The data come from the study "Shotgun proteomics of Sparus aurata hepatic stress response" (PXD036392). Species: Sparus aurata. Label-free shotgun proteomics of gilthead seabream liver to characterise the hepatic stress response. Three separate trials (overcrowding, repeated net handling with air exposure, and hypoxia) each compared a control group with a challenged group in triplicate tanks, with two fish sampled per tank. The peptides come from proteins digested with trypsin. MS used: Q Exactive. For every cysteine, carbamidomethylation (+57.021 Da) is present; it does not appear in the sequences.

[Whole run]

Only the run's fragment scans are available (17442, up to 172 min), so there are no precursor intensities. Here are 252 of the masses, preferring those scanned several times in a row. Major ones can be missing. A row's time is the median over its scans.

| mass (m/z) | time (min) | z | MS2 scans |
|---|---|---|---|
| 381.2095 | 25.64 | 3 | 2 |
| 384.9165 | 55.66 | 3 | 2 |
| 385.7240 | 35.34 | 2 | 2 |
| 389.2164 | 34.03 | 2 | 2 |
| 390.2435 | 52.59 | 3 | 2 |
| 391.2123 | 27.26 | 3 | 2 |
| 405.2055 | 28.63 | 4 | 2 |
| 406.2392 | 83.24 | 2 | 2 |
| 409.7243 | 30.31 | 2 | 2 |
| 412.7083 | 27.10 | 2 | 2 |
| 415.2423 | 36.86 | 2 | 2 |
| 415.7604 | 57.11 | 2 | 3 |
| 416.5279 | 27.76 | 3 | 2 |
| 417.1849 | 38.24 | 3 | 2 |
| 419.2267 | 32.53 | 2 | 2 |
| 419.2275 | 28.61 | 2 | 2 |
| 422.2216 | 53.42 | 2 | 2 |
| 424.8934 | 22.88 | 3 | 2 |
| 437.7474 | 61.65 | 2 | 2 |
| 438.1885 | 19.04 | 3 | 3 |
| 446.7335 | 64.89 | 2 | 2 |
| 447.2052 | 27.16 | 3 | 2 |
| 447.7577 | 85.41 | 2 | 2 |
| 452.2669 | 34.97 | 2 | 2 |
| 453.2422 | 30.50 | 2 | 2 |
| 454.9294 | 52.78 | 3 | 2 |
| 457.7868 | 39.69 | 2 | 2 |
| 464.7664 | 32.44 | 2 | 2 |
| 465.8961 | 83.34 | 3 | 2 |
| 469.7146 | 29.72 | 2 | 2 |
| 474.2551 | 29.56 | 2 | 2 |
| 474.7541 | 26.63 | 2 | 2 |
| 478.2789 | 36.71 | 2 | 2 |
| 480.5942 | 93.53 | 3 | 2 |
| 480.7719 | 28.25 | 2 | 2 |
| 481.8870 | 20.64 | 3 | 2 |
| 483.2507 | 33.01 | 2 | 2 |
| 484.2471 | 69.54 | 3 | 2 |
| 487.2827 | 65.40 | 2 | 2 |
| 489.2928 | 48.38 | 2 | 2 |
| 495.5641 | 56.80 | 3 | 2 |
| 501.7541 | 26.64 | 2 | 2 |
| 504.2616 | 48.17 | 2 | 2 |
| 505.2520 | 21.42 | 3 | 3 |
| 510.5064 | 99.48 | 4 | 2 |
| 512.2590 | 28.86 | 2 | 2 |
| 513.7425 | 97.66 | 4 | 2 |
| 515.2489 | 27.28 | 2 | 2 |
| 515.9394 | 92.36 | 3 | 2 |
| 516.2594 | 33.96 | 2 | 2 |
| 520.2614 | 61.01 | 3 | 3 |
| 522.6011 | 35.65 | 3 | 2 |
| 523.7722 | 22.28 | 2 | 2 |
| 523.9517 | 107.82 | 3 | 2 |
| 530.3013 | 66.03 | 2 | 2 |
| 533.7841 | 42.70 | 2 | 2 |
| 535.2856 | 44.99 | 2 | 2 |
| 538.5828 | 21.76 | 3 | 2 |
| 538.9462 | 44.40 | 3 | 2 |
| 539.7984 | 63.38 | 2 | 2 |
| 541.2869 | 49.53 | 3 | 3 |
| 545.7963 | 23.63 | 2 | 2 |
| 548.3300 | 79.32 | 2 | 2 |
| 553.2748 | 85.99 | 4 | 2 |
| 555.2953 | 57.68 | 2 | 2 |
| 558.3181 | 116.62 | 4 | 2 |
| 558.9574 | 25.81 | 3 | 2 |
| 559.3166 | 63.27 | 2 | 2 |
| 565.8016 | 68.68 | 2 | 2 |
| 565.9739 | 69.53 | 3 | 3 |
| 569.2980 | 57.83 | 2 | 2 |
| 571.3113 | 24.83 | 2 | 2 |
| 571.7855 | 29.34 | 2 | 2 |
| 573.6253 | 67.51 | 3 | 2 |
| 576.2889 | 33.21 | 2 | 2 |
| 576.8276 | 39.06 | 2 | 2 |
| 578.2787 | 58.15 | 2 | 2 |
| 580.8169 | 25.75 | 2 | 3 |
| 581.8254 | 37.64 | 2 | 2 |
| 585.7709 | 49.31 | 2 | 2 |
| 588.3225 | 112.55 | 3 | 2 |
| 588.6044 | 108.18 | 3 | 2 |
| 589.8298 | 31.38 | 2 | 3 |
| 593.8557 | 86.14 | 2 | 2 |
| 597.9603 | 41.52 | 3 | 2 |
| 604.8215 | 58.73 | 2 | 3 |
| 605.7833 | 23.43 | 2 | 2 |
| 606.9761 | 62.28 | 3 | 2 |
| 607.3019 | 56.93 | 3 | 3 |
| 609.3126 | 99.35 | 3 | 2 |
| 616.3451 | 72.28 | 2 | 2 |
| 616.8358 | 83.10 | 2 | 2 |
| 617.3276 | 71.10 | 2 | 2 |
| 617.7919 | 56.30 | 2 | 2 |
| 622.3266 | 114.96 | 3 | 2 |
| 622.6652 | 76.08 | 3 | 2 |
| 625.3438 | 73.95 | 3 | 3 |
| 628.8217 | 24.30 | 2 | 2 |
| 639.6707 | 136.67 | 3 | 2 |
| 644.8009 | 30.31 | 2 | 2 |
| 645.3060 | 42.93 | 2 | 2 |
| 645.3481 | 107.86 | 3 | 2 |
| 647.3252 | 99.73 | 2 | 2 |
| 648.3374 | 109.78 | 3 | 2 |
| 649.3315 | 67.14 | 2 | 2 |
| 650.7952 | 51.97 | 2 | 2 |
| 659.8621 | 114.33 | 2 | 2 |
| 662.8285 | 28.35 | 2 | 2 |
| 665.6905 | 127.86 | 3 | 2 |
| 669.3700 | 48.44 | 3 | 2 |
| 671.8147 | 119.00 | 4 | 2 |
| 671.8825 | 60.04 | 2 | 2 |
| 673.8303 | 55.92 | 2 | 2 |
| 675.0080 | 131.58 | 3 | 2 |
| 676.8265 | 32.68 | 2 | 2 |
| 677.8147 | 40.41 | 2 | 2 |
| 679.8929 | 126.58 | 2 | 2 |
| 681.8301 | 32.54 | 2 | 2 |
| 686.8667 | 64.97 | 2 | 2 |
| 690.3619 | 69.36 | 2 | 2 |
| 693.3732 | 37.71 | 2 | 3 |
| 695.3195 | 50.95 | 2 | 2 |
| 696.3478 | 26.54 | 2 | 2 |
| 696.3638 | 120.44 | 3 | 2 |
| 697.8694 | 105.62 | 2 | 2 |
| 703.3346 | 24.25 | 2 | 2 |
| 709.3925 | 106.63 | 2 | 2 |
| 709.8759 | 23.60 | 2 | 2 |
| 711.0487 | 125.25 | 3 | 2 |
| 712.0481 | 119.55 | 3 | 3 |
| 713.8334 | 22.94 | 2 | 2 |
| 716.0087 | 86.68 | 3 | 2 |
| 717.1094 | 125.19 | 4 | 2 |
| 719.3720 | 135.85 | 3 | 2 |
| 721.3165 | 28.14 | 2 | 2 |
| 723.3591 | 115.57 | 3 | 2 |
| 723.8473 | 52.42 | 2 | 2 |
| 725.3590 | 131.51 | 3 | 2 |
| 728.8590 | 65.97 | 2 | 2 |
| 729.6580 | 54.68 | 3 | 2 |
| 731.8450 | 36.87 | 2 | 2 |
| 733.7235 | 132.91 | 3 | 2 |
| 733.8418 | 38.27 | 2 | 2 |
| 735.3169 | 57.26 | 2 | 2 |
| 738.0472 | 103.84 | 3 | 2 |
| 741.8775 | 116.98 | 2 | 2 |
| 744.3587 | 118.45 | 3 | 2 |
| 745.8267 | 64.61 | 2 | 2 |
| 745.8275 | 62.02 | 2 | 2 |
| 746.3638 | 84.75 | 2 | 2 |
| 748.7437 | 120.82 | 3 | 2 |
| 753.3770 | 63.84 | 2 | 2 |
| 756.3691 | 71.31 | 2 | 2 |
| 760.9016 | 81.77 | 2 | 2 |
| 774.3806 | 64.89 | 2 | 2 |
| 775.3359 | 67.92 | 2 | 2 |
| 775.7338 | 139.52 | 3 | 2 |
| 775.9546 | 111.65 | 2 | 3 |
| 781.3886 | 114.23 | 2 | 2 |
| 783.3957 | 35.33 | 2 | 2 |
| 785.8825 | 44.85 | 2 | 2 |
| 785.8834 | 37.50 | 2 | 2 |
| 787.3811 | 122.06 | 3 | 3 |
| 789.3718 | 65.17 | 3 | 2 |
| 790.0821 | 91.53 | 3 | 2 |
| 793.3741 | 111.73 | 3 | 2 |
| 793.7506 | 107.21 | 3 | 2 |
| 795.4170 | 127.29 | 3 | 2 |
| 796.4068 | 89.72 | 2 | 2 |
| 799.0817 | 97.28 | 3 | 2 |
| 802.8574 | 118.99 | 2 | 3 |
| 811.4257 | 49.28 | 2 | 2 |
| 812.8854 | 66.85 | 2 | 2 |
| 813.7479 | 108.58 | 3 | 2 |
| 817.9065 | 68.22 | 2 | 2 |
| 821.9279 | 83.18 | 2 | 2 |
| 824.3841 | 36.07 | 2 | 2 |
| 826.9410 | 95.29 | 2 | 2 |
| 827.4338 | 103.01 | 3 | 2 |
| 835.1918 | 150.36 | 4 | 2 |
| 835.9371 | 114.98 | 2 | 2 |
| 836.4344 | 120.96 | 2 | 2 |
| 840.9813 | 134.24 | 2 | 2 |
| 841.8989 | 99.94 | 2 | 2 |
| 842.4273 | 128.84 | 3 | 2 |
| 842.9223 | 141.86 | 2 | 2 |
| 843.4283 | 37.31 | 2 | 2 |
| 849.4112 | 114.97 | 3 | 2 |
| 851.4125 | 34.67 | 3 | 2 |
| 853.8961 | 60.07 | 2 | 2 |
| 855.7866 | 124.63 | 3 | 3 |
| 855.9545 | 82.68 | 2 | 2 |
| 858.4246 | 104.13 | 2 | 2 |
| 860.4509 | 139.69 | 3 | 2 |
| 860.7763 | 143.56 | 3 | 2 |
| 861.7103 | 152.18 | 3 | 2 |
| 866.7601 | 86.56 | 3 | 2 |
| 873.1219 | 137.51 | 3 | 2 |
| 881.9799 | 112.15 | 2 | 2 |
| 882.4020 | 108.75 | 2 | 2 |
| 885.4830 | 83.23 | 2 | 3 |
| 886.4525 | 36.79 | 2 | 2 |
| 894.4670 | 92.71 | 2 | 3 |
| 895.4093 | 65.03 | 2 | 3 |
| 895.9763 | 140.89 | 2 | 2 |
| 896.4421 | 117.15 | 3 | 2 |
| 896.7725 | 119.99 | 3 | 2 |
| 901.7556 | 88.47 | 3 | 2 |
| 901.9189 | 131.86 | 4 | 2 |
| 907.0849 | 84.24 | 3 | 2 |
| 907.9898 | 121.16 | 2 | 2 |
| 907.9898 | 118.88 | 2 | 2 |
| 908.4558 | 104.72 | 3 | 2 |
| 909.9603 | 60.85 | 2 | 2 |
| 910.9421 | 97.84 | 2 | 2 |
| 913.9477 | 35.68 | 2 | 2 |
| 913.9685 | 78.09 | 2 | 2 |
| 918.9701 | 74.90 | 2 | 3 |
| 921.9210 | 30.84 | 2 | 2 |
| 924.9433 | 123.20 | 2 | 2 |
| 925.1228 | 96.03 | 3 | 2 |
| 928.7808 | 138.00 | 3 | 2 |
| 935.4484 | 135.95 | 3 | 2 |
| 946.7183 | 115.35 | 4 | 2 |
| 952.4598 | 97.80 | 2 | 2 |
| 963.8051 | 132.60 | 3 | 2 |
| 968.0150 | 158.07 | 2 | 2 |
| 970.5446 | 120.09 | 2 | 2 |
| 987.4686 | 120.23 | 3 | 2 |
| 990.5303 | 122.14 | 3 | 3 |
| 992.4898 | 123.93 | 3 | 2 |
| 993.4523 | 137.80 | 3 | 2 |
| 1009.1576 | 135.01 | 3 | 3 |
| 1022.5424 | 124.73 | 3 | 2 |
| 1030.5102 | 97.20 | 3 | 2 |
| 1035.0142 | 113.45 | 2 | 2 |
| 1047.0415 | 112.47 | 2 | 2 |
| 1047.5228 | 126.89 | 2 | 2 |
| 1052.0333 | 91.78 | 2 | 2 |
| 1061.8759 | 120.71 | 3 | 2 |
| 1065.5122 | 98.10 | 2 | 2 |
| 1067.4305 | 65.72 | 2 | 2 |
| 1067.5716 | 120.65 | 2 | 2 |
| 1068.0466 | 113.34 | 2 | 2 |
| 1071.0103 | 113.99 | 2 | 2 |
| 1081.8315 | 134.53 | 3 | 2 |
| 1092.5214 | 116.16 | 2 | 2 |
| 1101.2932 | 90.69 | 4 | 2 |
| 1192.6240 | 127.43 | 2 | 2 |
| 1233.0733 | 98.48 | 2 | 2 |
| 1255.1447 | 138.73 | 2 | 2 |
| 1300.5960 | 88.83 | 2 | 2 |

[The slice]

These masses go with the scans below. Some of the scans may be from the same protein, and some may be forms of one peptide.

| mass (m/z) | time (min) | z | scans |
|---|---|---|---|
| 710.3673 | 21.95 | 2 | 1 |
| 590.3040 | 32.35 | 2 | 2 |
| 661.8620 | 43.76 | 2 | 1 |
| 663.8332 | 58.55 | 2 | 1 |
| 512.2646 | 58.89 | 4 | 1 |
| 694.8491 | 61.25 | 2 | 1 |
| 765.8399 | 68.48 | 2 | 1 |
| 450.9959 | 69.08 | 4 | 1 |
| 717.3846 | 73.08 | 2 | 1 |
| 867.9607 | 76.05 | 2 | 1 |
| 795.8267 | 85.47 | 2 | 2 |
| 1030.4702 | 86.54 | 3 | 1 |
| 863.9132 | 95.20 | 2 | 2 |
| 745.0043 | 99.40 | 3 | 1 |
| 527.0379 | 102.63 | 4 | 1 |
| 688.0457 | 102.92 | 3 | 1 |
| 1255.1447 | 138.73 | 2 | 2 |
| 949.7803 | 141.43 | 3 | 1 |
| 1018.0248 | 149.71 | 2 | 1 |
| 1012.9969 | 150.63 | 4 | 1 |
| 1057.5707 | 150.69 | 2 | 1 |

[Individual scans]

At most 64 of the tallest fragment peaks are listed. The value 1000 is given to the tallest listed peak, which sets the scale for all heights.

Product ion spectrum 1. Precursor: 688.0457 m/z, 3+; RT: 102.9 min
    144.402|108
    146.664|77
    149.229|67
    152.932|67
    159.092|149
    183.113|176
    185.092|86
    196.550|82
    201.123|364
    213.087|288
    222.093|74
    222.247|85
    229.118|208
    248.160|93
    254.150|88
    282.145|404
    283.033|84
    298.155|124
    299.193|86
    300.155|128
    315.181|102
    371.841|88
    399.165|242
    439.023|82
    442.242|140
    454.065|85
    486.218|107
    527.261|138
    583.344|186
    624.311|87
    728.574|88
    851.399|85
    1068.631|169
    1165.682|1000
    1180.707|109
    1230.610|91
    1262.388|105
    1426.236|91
Peak assignments:
- 248.160: y2
- 1068.631: y10
- 1165.682: y11
- 583.344: y11^2
- 229.118: b2
- 300.155: b3
- 282.145: b3-18
- 201.123: a2
- 185.092: internal PD-28
- 213.087: internal PD
- 315.181: internal WK
- 399.165: internal PDW
- 527.261: internal PDWK
- 624.311: internal PDWKP
- 159.092: immonium W
Ranked matches: {"EVAAPDWKPPPEATLVLTK": "90%"}

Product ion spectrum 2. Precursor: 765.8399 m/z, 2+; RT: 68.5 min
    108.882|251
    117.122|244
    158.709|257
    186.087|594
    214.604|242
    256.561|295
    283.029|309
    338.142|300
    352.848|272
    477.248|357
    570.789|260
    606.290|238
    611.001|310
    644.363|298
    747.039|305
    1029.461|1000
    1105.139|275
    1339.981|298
Peak assignments:
- 477.248: y4
- 606.290: y5
- 1029.461: y8
- 186.087: b2
Ranked matches: {"ANNMAPYYEGLCK": "90%"}

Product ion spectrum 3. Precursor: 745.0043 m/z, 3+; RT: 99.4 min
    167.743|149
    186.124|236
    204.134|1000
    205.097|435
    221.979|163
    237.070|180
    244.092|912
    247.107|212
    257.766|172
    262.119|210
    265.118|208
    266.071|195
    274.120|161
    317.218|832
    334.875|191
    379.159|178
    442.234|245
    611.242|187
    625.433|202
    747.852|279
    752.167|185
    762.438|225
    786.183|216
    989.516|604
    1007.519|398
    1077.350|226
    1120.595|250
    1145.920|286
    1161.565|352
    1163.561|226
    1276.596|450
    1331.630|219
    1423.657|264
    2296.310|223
Peak assignments:
- 204.134: y2
- 317.218: y3
- 989.516: y9
- 1161.565: y11
- 1276.596: y12
- 1423.657: y13
- 747.852: y14^2
- 244.092: b3
- 611.242: b6
- 186.124: y2-18
- 205.097: internal GF
- 262.119: internal GFG
Ranked matches: {"GGEYGFGAAFDGDGDRNMVLGK": "90%"}

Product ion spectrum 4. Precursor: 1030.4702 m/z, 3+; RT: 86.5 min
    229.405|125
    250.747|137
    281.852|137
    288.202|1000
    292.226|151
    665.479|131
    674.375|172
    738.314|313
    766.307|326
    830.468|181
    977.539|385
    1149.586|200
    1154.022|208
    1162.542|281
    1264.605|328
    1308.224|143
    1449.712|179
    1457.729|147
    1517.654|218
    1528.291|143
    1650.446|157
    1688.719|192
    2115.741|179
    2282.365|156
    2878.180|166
Peak assignments:
- 288.202: y2
- 674.375: y6
- 830.468: y8
- 977.539: y9
- 1149.586: y11
- 1264.605: y12
- 1162.542: y23^2
- 766.307: b7
- 1517.654: b15
- 1688.719: b17
- 1154.022: y23-17^2
- 738.314: a7
Ranked matches: {"(ac)-ANNTADHPPGNSVAEGNHDGDFGVTVADLR": "90%"}

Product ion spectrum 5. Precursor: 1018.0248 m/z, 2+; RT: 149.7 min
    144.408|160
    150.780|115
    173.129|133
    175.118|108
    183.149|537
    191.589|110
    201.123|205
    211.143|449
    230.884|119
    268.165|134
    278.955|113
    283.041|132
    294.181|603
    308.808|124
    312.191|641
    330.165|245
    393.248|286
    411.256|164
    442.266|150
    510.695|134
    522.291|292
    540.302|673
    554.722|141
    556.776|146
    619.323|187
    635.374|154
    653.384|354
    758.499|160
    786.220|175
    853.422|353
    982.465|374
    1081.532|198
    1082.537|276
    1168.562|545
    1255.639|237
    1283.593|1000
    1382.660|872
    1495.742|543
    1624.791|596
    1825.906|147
Peak assignments:
- 175.118: y1
- 619.323: y5
- 853.422: y7
- 982.465: y8
- 1081.532: y9
- 1168.562: y10
- 1283.593: y11
- 1382.660: y12
- 1495.742: y13
- 1624.791: y14
- 211.143: b2
- 312.191: b3
- 411.256: b4
- 540.302: b5
- 653.384: b6
- 294.181: b3-18
- 393.248: b4-18
- 522.291: b5-18
- 635.374: b6-18
- 183.149: a2
- 173.129: internal TV-28
- 201.123: internal TV
- 330.165: internal TVE
Ranked matches: {"PLTVEIVDSVEAYAEMLR": "99%"}

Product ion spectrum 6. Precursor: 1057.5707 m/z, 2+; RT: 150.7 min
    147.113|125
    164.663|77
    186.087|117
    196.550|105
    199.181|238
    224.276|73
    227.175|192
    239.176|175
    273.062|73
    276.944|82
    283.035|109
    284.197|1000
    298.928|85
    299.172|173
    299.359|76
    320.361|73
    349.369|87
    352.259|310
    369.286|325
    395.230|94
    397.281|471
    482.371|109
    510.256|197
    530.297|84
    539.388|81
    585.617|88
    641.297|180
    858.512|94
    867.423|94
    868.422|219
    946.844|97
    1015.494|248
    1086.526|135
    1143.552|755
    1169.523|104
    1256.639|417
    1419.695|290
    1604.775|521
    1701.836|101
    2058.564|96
Peak assignments:
- 147.113: y1
- 395.230: y3
- 510.256: y4
- 641.297: y5
- 868.422: y7
- 1015.494: y8
- 1086.526: y9
- 1143.552: y10
- 1256.639: y11
- 1419.695: y12
- 1604.775: y14
- 284.197: b3
- 397.281: b4
- 858.512: b8
- 369.286: a4
- 186.087: internal GQ
- 199.181: internal IL-28
- 227.175: internal IL
- 299.172: internal LGQ
Ranked matches: {"LGILLGQYLGAFNLMDTFK": "98%"}

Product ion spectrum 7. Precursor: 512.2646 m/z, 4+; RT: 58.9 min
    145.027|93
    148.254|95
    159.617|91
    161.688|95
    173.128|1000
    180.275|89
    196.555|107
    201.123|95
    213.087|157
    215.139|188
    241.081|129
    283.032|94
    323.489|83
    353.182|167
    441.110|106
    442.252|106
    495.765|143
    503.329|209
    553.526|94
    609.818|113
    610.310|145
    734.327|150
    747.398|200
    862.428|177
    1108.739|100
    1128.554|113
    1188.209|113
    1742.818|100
Peak assignments:
- 503.329: y4
- 747.398: y6
- 862.428: y7
- 495.765: y8^2
- 609.818: y10^2
- 201.123: b2
- 173.128: a2
Ranked matches: {"SLQEIQELDKDDESLRK": "90%"}

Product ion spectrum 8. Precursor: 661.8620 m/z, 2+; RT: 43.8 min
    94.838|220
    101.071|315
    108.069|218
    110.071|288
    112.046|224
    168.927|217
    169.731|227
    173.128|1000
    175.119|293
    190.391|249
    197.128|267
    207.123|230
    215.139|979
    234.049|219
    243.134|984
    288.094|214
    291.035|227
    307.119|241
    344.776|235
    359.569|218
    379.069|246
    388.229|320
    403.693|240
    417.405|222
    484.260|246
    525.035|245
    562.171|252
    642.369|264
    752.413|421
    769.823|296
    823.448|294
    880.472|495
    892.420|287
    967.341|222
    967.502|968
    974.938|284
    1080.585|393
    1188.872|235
Peak assignments:
- 175.119: y1
- 388.229: y3
- 752.413: y6
- 823.448: y7
- 880.472: y8
- 967.502: y9
- 484.260: y9^2
- 1080.585: y10
- 243.134: b2
- 215.139: a2
- 110.071: immonium H
Ranked matches: {"ELLSGANHINVR": "99%"}

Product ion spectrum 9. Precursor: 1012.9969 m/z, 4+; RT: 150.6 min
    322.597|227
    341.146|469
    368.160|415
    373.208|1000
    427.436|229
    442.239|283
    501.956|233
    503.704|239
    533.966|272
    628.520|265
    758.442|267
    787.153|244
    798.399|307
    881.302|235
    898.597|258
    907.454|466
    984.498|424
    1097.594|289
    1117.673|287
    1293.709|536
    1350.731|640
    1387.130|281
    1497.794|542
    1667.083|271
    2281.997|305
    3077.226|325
Peak assignments:
- 373.208: y3
- 798.399: y6
- 984.498: y8
- 1097.594: y9
- 1293.709: y11
- 1350.731: y12
- 1497.794: y13
- 368.160: b3
- 907.454: b8
- 341.146: internal DPQ
Ranked matches: {"GYFVEPTIVETSDPQDAIMSEEIFGPVLSVYVYPEK": "90%"}

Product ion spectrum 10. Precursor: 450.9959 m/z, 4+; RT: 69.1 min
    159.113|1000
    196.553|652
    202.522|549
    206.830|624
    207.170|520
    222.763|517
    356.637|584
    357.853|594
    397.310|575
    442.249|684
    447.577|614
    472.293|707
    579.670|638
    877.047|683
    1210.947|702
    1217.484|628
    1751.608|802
Peak assignments:
- 472.293: y4
- 442.249: b10^2
Ranked matches: {"GGGAGRRASLHHTASPLR": "40%"}

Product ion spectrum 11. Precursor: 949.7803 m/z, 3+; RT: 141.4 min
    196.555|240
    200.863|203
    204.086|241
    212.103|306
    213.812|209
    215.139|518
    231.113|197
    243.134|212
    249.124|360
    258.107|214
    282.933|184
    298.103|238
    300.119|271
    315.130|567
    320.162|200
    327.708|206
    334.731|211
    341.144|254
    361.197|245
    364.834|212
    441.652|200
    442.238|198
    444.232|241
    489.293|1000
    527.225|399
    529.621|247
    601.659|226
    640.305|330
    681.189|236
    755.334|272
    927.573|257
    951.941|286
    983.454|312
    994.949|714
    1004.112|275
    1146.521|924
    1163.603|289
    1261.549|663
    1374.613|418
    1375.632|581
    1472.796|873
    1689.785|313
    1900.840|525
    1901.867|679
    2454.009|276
Peak assignments:
- 489.293: y3
- 983.454: y7
- 1146.521: y8
- 1261.549: y9
- 1900.840: y14
- 315.130: b3
- 298.103: b3-17
- 300.119: internal SPD
- 320.162: internal AFT
- 527.225: internal PDWQ
- 640.305: internal PDWQI
- 755.334: internal PDWQID
Ranked matches: {"GQELAFTLSPDWQIDYESYDWRK": "90%"}

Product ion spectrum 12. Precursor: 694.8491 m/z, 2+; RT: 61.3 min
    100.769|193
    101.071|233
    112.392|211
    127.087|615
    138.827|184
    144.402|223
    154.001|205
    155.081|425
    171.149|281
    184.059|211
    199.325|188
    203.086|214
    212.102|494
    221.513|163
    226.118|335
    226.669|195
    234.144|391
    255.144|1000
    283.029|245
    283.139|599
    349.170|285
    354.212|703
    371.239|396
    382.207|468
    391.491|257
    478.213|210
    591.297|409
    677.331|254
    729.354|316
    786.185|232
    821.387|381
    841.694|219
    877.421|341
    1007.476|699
Peak assignments:
- 234.144: y2
- 349.170: y3
- 478.213: y4
- 591.297: y5
- 821.387: y7
- 1007.476: y9
- 155.081: b2
- 212.102: b3
- 283.139: b4
- 382.207: b5
- 127.087: a2
- 255.144: a4
- 354.212: a5
- 226.118: internal PGA
Ranked matches: {"GPGAVSVTELEDSK": "99%"}

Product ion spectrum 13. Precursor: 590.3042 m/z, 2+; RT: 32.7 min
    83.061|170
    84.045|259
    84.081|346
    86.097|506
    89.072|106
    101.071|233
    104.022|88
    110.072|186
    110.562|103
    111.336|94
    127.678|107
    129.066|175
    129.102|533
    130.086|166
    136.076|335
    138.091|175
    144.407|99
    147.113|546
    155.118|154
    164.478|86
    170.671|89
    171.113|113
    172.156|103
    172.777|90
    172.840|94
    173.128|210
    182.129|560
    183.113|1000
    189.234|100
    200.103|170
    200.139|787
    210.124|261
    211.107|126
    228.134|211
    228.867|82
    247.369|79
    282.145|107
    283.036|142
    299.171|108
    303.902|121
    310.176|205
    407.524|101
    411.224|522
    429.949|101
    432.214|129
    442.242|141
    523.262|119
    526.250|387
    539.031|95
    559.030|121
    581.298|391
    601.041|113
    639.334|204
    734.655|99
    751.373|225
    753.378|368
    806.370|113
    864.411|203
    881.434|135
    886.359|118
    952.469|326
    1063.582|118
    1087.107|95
Peak assignments:
- 147.113: y1
- 310.176: y2
- 411.224: y3
- 526.250: y4
- 639.334: y5
- 753.378: y6
- 881.434: y7
- 952.469: y8
- 228.134: b2
- 299.171: b3
- 129.102: y1-18
- 130.086: y1-17
- 864.411: y7-17
- 432.214: y7-18^2
- 210.124: b2-18
- 211.107: b2-17
- 282.145: b3-17
- 523.262: b5-18
- 751.373: b7-18
- 101.071: a1
- 200.139: a2
- 581.298: precursor-18^2
- 171.113: internal VA
- 200.103: internal AQ
- 84.045: immonium Q-17
- 84.081: immonium K-17
- 86.097: immonium L/I
- 136.076: immonium Y
Ranked matches: {"QVAQNLDTYK": "99%"}

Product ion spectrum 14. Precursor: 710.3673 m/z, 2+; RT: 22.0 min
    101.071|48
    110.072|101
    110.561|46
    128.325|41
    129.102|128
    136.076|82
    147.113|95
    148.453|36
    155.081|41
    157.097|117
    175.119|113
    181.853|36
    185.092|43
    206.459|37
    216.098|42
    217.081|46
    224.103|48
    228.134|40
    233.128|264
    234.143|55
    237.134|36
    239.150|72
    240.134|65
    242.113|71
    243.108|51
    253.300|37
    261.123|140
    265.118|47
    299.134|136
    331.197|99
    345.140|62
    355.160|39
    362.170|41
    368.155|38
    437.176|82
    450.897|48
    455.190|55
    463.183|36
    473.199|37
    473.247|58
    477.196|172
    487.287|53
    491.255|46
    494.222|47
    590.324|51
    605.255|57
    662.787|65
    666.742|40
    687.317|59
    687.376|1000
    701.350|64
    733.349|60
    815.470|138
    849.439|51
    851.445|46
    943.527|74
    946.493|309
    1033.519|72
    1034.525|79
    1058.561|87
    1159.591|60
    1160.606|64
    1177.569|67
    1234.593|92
Peak assignments:
- 175.119: y1
- 590.324: y6
- 687.376: y7
- 815.470: y8
- 943.527: y9
- 1058.561: y10
- 261.123: b2
- 362.170: b3
- 477.196: b4
- 605.255: b5
- 733.349: b6
- 233.128: a2
- 155.081: internal PG
- 217.081: internal TD
- 265.118: internal YT
- 345.140: internal TDQ
- 101.071: immonium Q
- 136.076: immonium Y
Ranked matches: {"PYTDQKPGTSGLR": "99%"}

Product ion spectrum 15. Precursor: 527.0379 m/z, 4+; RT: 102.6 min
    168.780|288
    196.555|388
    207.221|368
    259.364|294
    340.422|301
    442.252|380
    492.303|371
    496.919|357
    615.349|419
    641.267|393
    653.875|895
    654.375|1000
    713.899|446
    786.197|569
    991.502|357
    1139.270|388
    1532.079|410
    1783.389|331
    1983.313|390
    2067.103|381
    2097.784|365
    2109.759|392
Peak assignments:
- 615.349: y5
- 492.303: y8^2
- 653.875: y11^2
- 713.899: y12-17^2
- 654.375: y11^2 isotope
Ranked matches: {"LWNTFHPPELVRPTLER": "60%"}

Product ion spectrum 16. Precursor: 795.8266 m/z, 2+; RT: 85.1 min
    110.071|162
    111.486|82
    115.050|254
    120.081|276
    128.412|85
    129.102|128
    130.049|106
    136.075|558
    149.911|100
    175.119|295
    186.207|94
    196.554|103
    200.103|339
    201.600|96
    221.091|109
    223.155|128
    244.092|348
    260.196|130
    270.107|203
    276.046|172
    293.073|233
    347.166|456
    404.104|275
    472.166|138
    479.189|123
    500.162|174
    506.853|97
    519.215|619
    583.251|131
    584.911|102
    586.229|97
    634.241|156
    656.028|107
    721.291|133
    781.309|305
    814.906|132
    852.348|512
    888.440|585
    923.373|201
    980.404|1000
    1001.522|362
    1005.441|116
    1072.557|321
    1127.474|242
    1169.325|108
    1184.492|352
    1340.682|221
Relative to scan 3, the neutral mass is about 642.35 Da lighter. The peaks in common include that scan's b3. Shifted by that mass: scan 3's y9 to 347.166 (y3 here), y11 to 519.215 (y5 here), y12 to 634.241 (y6 here), y13 to 781.309 (y7 here).
Peak assignments:
- 175.119: y1
- 347.166: y3
- 519.215: y5
- 634.241: y6
- 781.309: y7
- 852.348: y8
- 980.404: y10
- 1127.474: y11
- 1184.492: y12
- 115.050: b2
- 244.092: b3
- 721.291: b8-18
- 200.103: internal GAA
- 221.091: internal YG
- 120.081: immonium F
- 136.075: immonium Y
Ranked matches: {"GGEYGFGAAFDGDGDR": "99%"}

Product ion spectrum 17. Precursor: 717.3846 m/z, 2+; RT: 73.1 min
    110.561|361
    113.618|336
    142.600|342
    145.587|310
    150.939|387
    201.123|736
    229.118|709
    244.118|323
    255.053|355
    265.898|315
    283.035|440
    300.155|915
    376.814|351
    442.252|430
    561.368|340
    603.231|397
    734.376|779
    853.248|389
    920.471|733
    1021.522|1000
Peak assignments:
- 734.376: y7
- 920.471: y9
- 1021.522: y10
- 229.118: b2
- 300.155: b3
- 201.123: a2
Ranked matches: {"DIALTSVQSSVSAR": "90%"}

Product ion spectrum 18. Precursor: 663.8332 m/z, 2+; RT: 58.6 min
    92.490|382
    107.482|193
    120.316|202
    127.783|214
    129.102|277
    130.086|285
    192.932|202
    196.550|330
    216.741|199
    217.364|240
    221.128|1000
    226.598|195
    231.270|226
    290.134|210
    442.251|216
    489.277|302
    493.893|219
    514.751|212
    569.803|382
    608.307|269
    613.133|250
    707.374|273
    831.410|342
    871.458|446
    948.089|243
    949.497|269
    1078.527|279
Peak assignments:
- 608.307: y5
- 707.374: y6
- 949.497: y8
- 1078.527: y9
- 129.102: y1-18
- 130.086: y1-17
- 221.128: a2
Ranked matches: {"TFEEIVMDSKK": "90%"}

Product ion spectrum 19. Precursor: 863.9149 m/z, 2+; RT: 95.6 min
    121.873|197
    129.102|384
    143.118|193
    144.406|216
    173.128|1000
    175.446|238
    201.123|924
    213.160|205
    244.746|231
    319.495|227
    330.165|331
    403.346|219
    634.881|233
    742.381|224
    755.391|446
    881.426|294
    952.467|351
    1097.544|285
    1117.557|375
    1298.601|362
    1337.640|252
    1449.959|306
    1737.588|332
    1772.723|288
Peak assignments:
- 881.426: y6
- 952.467: y7
- 1298.601: y10
- 201.123: b2
- 330.165: b3
- 129.102: y1-18
- 173.128: a2
Ranked matches: {"TVEVNTMAHFWTYK": "90%"}

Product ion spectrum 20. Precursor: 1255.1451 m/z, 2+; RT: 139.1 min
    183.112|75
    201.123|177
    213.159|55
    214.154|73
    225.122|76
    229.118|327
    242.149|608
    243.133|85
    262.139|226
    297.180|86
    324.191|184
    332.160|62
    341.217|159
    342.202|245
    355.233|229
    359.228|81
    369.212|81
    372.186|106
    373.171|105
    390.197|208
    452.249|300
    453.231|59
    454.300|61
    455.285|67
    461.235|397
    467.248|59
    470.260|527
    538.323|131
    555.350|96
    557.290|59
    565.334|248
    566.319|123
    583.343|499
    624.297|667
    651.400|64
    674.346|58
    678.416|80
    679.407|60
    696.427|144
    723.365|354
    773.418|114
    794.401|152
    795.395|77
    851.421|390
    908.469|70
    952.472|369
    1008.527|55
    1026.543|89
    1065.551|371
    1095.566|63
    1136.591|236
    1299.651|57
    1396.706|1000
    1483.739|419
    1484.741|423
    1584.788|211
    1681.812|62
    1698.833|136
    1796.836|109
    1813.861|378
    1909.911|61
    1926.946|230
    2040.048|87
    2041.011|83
Peak assignments:
- 262.139: y2
- 390.197: y3
- 461.235: y4
- 624.297: y5
- 723.365: y6
- 794.401: y7
- 851.421: y8
- 952.472: y9
- 1065.551: y10
- 1136.591: y11
- 1299.651: y12
- 1396.706: y13
- 1483.739: y14
- 1584.788: y15
- 1698.833: y16
- 1813.861: y17
- 1926.946: y18
- 229.118: b2
- 342.202: b3
- 470.260: b4
- 583.343: b5
- 696.427: b6
- 1026.543: b9
- 372.186: y3-18
- 373.171: y3-17
- 1681.812: y16-17
- 1796.836: y17-17
- 1909.911: y18-17
- 324.191: b3-18
- 452.249: b4-18
- 453.231: b4-17
- 565.334: b5-18
- 566.319: b5-17
- 678.416: b6-18
- 679.407: b6-17
- 908.469: b8-17
- 1008.527: b9-18
- 1095.566: b10-18
- 201.123: a2
- 555.350: a5
- 213.159: internal VL
- 214.154: internal LQ-28
- 242.149: internal LQ
- 332.160: internal PYA
- 341.217: internal VLQ
- 355.233: internal LQL
- 454.300: internal VLQL
- 1484.741: y14 isotope
Ranked matches: {"EVLQLIDNTSPYALTGAVYAQDK": "99%"}

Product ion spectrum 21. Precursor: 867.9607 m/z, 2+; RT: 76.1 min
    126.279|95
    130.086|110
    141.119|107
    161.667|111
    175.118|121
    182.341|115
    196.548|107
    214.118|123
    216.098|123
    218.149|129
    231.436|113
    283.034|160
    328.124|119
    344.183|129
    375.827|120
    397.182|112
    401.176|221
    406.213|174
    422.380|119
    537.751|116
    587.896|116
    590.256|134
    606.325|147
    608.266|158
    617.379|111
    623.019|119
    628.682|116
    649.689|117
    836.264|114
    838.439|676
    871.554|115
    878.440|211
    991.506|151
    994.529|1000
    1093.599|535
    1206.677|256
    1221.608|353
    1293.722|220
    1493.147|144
Peak assignments:
- 175.118: y1
- 838.439: y7
- 994.529: y9
- 1093.599: y10
- 1206.677: y11
- 1293.722: y12
- 214.118: b2
Ranked matches: {"VNNNSLVGVGYTQTLR": "90%"}

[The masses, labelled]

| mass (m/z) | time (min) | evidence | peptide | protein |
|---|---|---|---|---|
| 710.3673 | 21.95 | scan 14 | PYTDQKPGTSGLR | efcab7 |
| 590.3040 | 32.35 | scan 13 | QVAQNLDTYK | ALDH4A1 |
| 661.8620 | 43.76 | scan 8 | ELLSGANHINVR | efcab7 |
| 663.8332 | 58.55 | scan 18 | TFEEIVMDSKK | PDIA4 |
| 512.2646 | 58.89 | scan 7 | SLQEIQELDKDDESLRK | ARHGDIA |
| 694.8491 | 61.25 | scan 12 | GPGAVSVTELEDSK | AP2A1 |
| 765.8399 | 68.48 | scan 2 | ANNMAPYYEGLCK | PSMD6 |
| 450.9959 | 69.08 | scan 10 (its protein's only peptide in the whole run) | GGGAGRRASLHHTASPLR (only a guess) | iqsec3a, if the peptide is right (rests on one peptide) |
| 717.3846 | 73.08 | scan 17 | DIALTSVQSSVSAR | B box-type domain-containing protein (A0A671UPJ7) |
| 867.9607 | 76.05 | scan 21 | VNNNSLVGVGYTQTLR | VDAC2 |
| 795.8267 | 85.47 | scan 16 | GGEYGFGAAFDGDGDR | efcab7 |
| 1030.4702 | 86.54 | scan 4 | (ac)-ANNTADHPPGNSVAEGNHDGDFGVTVADLR | Calcium-transporting ATPase (A0A671Y163) |
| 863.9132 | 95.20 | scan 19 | TVEVNTMAHFWTYK | SDR16C5 |
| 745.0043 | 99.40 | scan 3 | GGEYGFGAAFDGDGDRNMVLGK | efcab7 |
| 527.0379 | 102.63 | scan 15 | LWNTFHPPELVRPTLER (uncertain) | NADP-dependent oxidoreductase domain-containing protein (A0A671YX22), if the peptide is right |
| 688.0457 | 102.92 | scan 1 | EVAAPDWKPPPEATLVLTK | PDIA4 |
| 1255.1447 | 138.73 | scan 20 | EVLQLIDNTSPYALTGAVYAQDK | ALDH4A1 |
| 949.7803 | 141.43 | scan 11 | GQELAFTLSPDWQIDYESYDWRK | EEF1G |
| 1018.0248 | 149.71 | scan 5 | PLTVEIVDSVEAYAEMLR | efcab7 |
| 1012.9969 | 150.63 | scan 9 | GYFVEPTIVETSDPQDAIMSEEIFGPVLSVYVYPEK | ALDH4A1 |
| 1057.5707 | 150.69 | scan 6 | LGILLGQYLGAFNLMDTFK | SDR16C5 |

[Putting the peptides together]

- Scans 1 and 18: 2 peptides of Protein disulfide-isomerase A4 (PDIA4, A0A671WKI0). These scans cover residues 161-179 and 529-539 of its 640 residues.
- Scans 3, 5, 8, 14 and 16: 5 peptides of Phosphoglucomutase 1 (efcab7, A0A671W698). These scans cover residues 71-83, 242-259, 269-280 and 337-358 of its 621 residues.
- Scans 6 and 19: 2 peptides of Short chain dehydrogenase/reductase family 16C, member 5a (SDR16C5, A0A671UCQ9). These scans cover residues 141-154 and 281-299 of its 306 residues.
- Scans 9, 13 and 20: 3 peptides of L-glutamate gamma-semialdehyde dehydrogenase (ALDH4A1, A0A671VPN3). These scans cover residues 78-87, 207-242 and 246-268 of its 344 residues.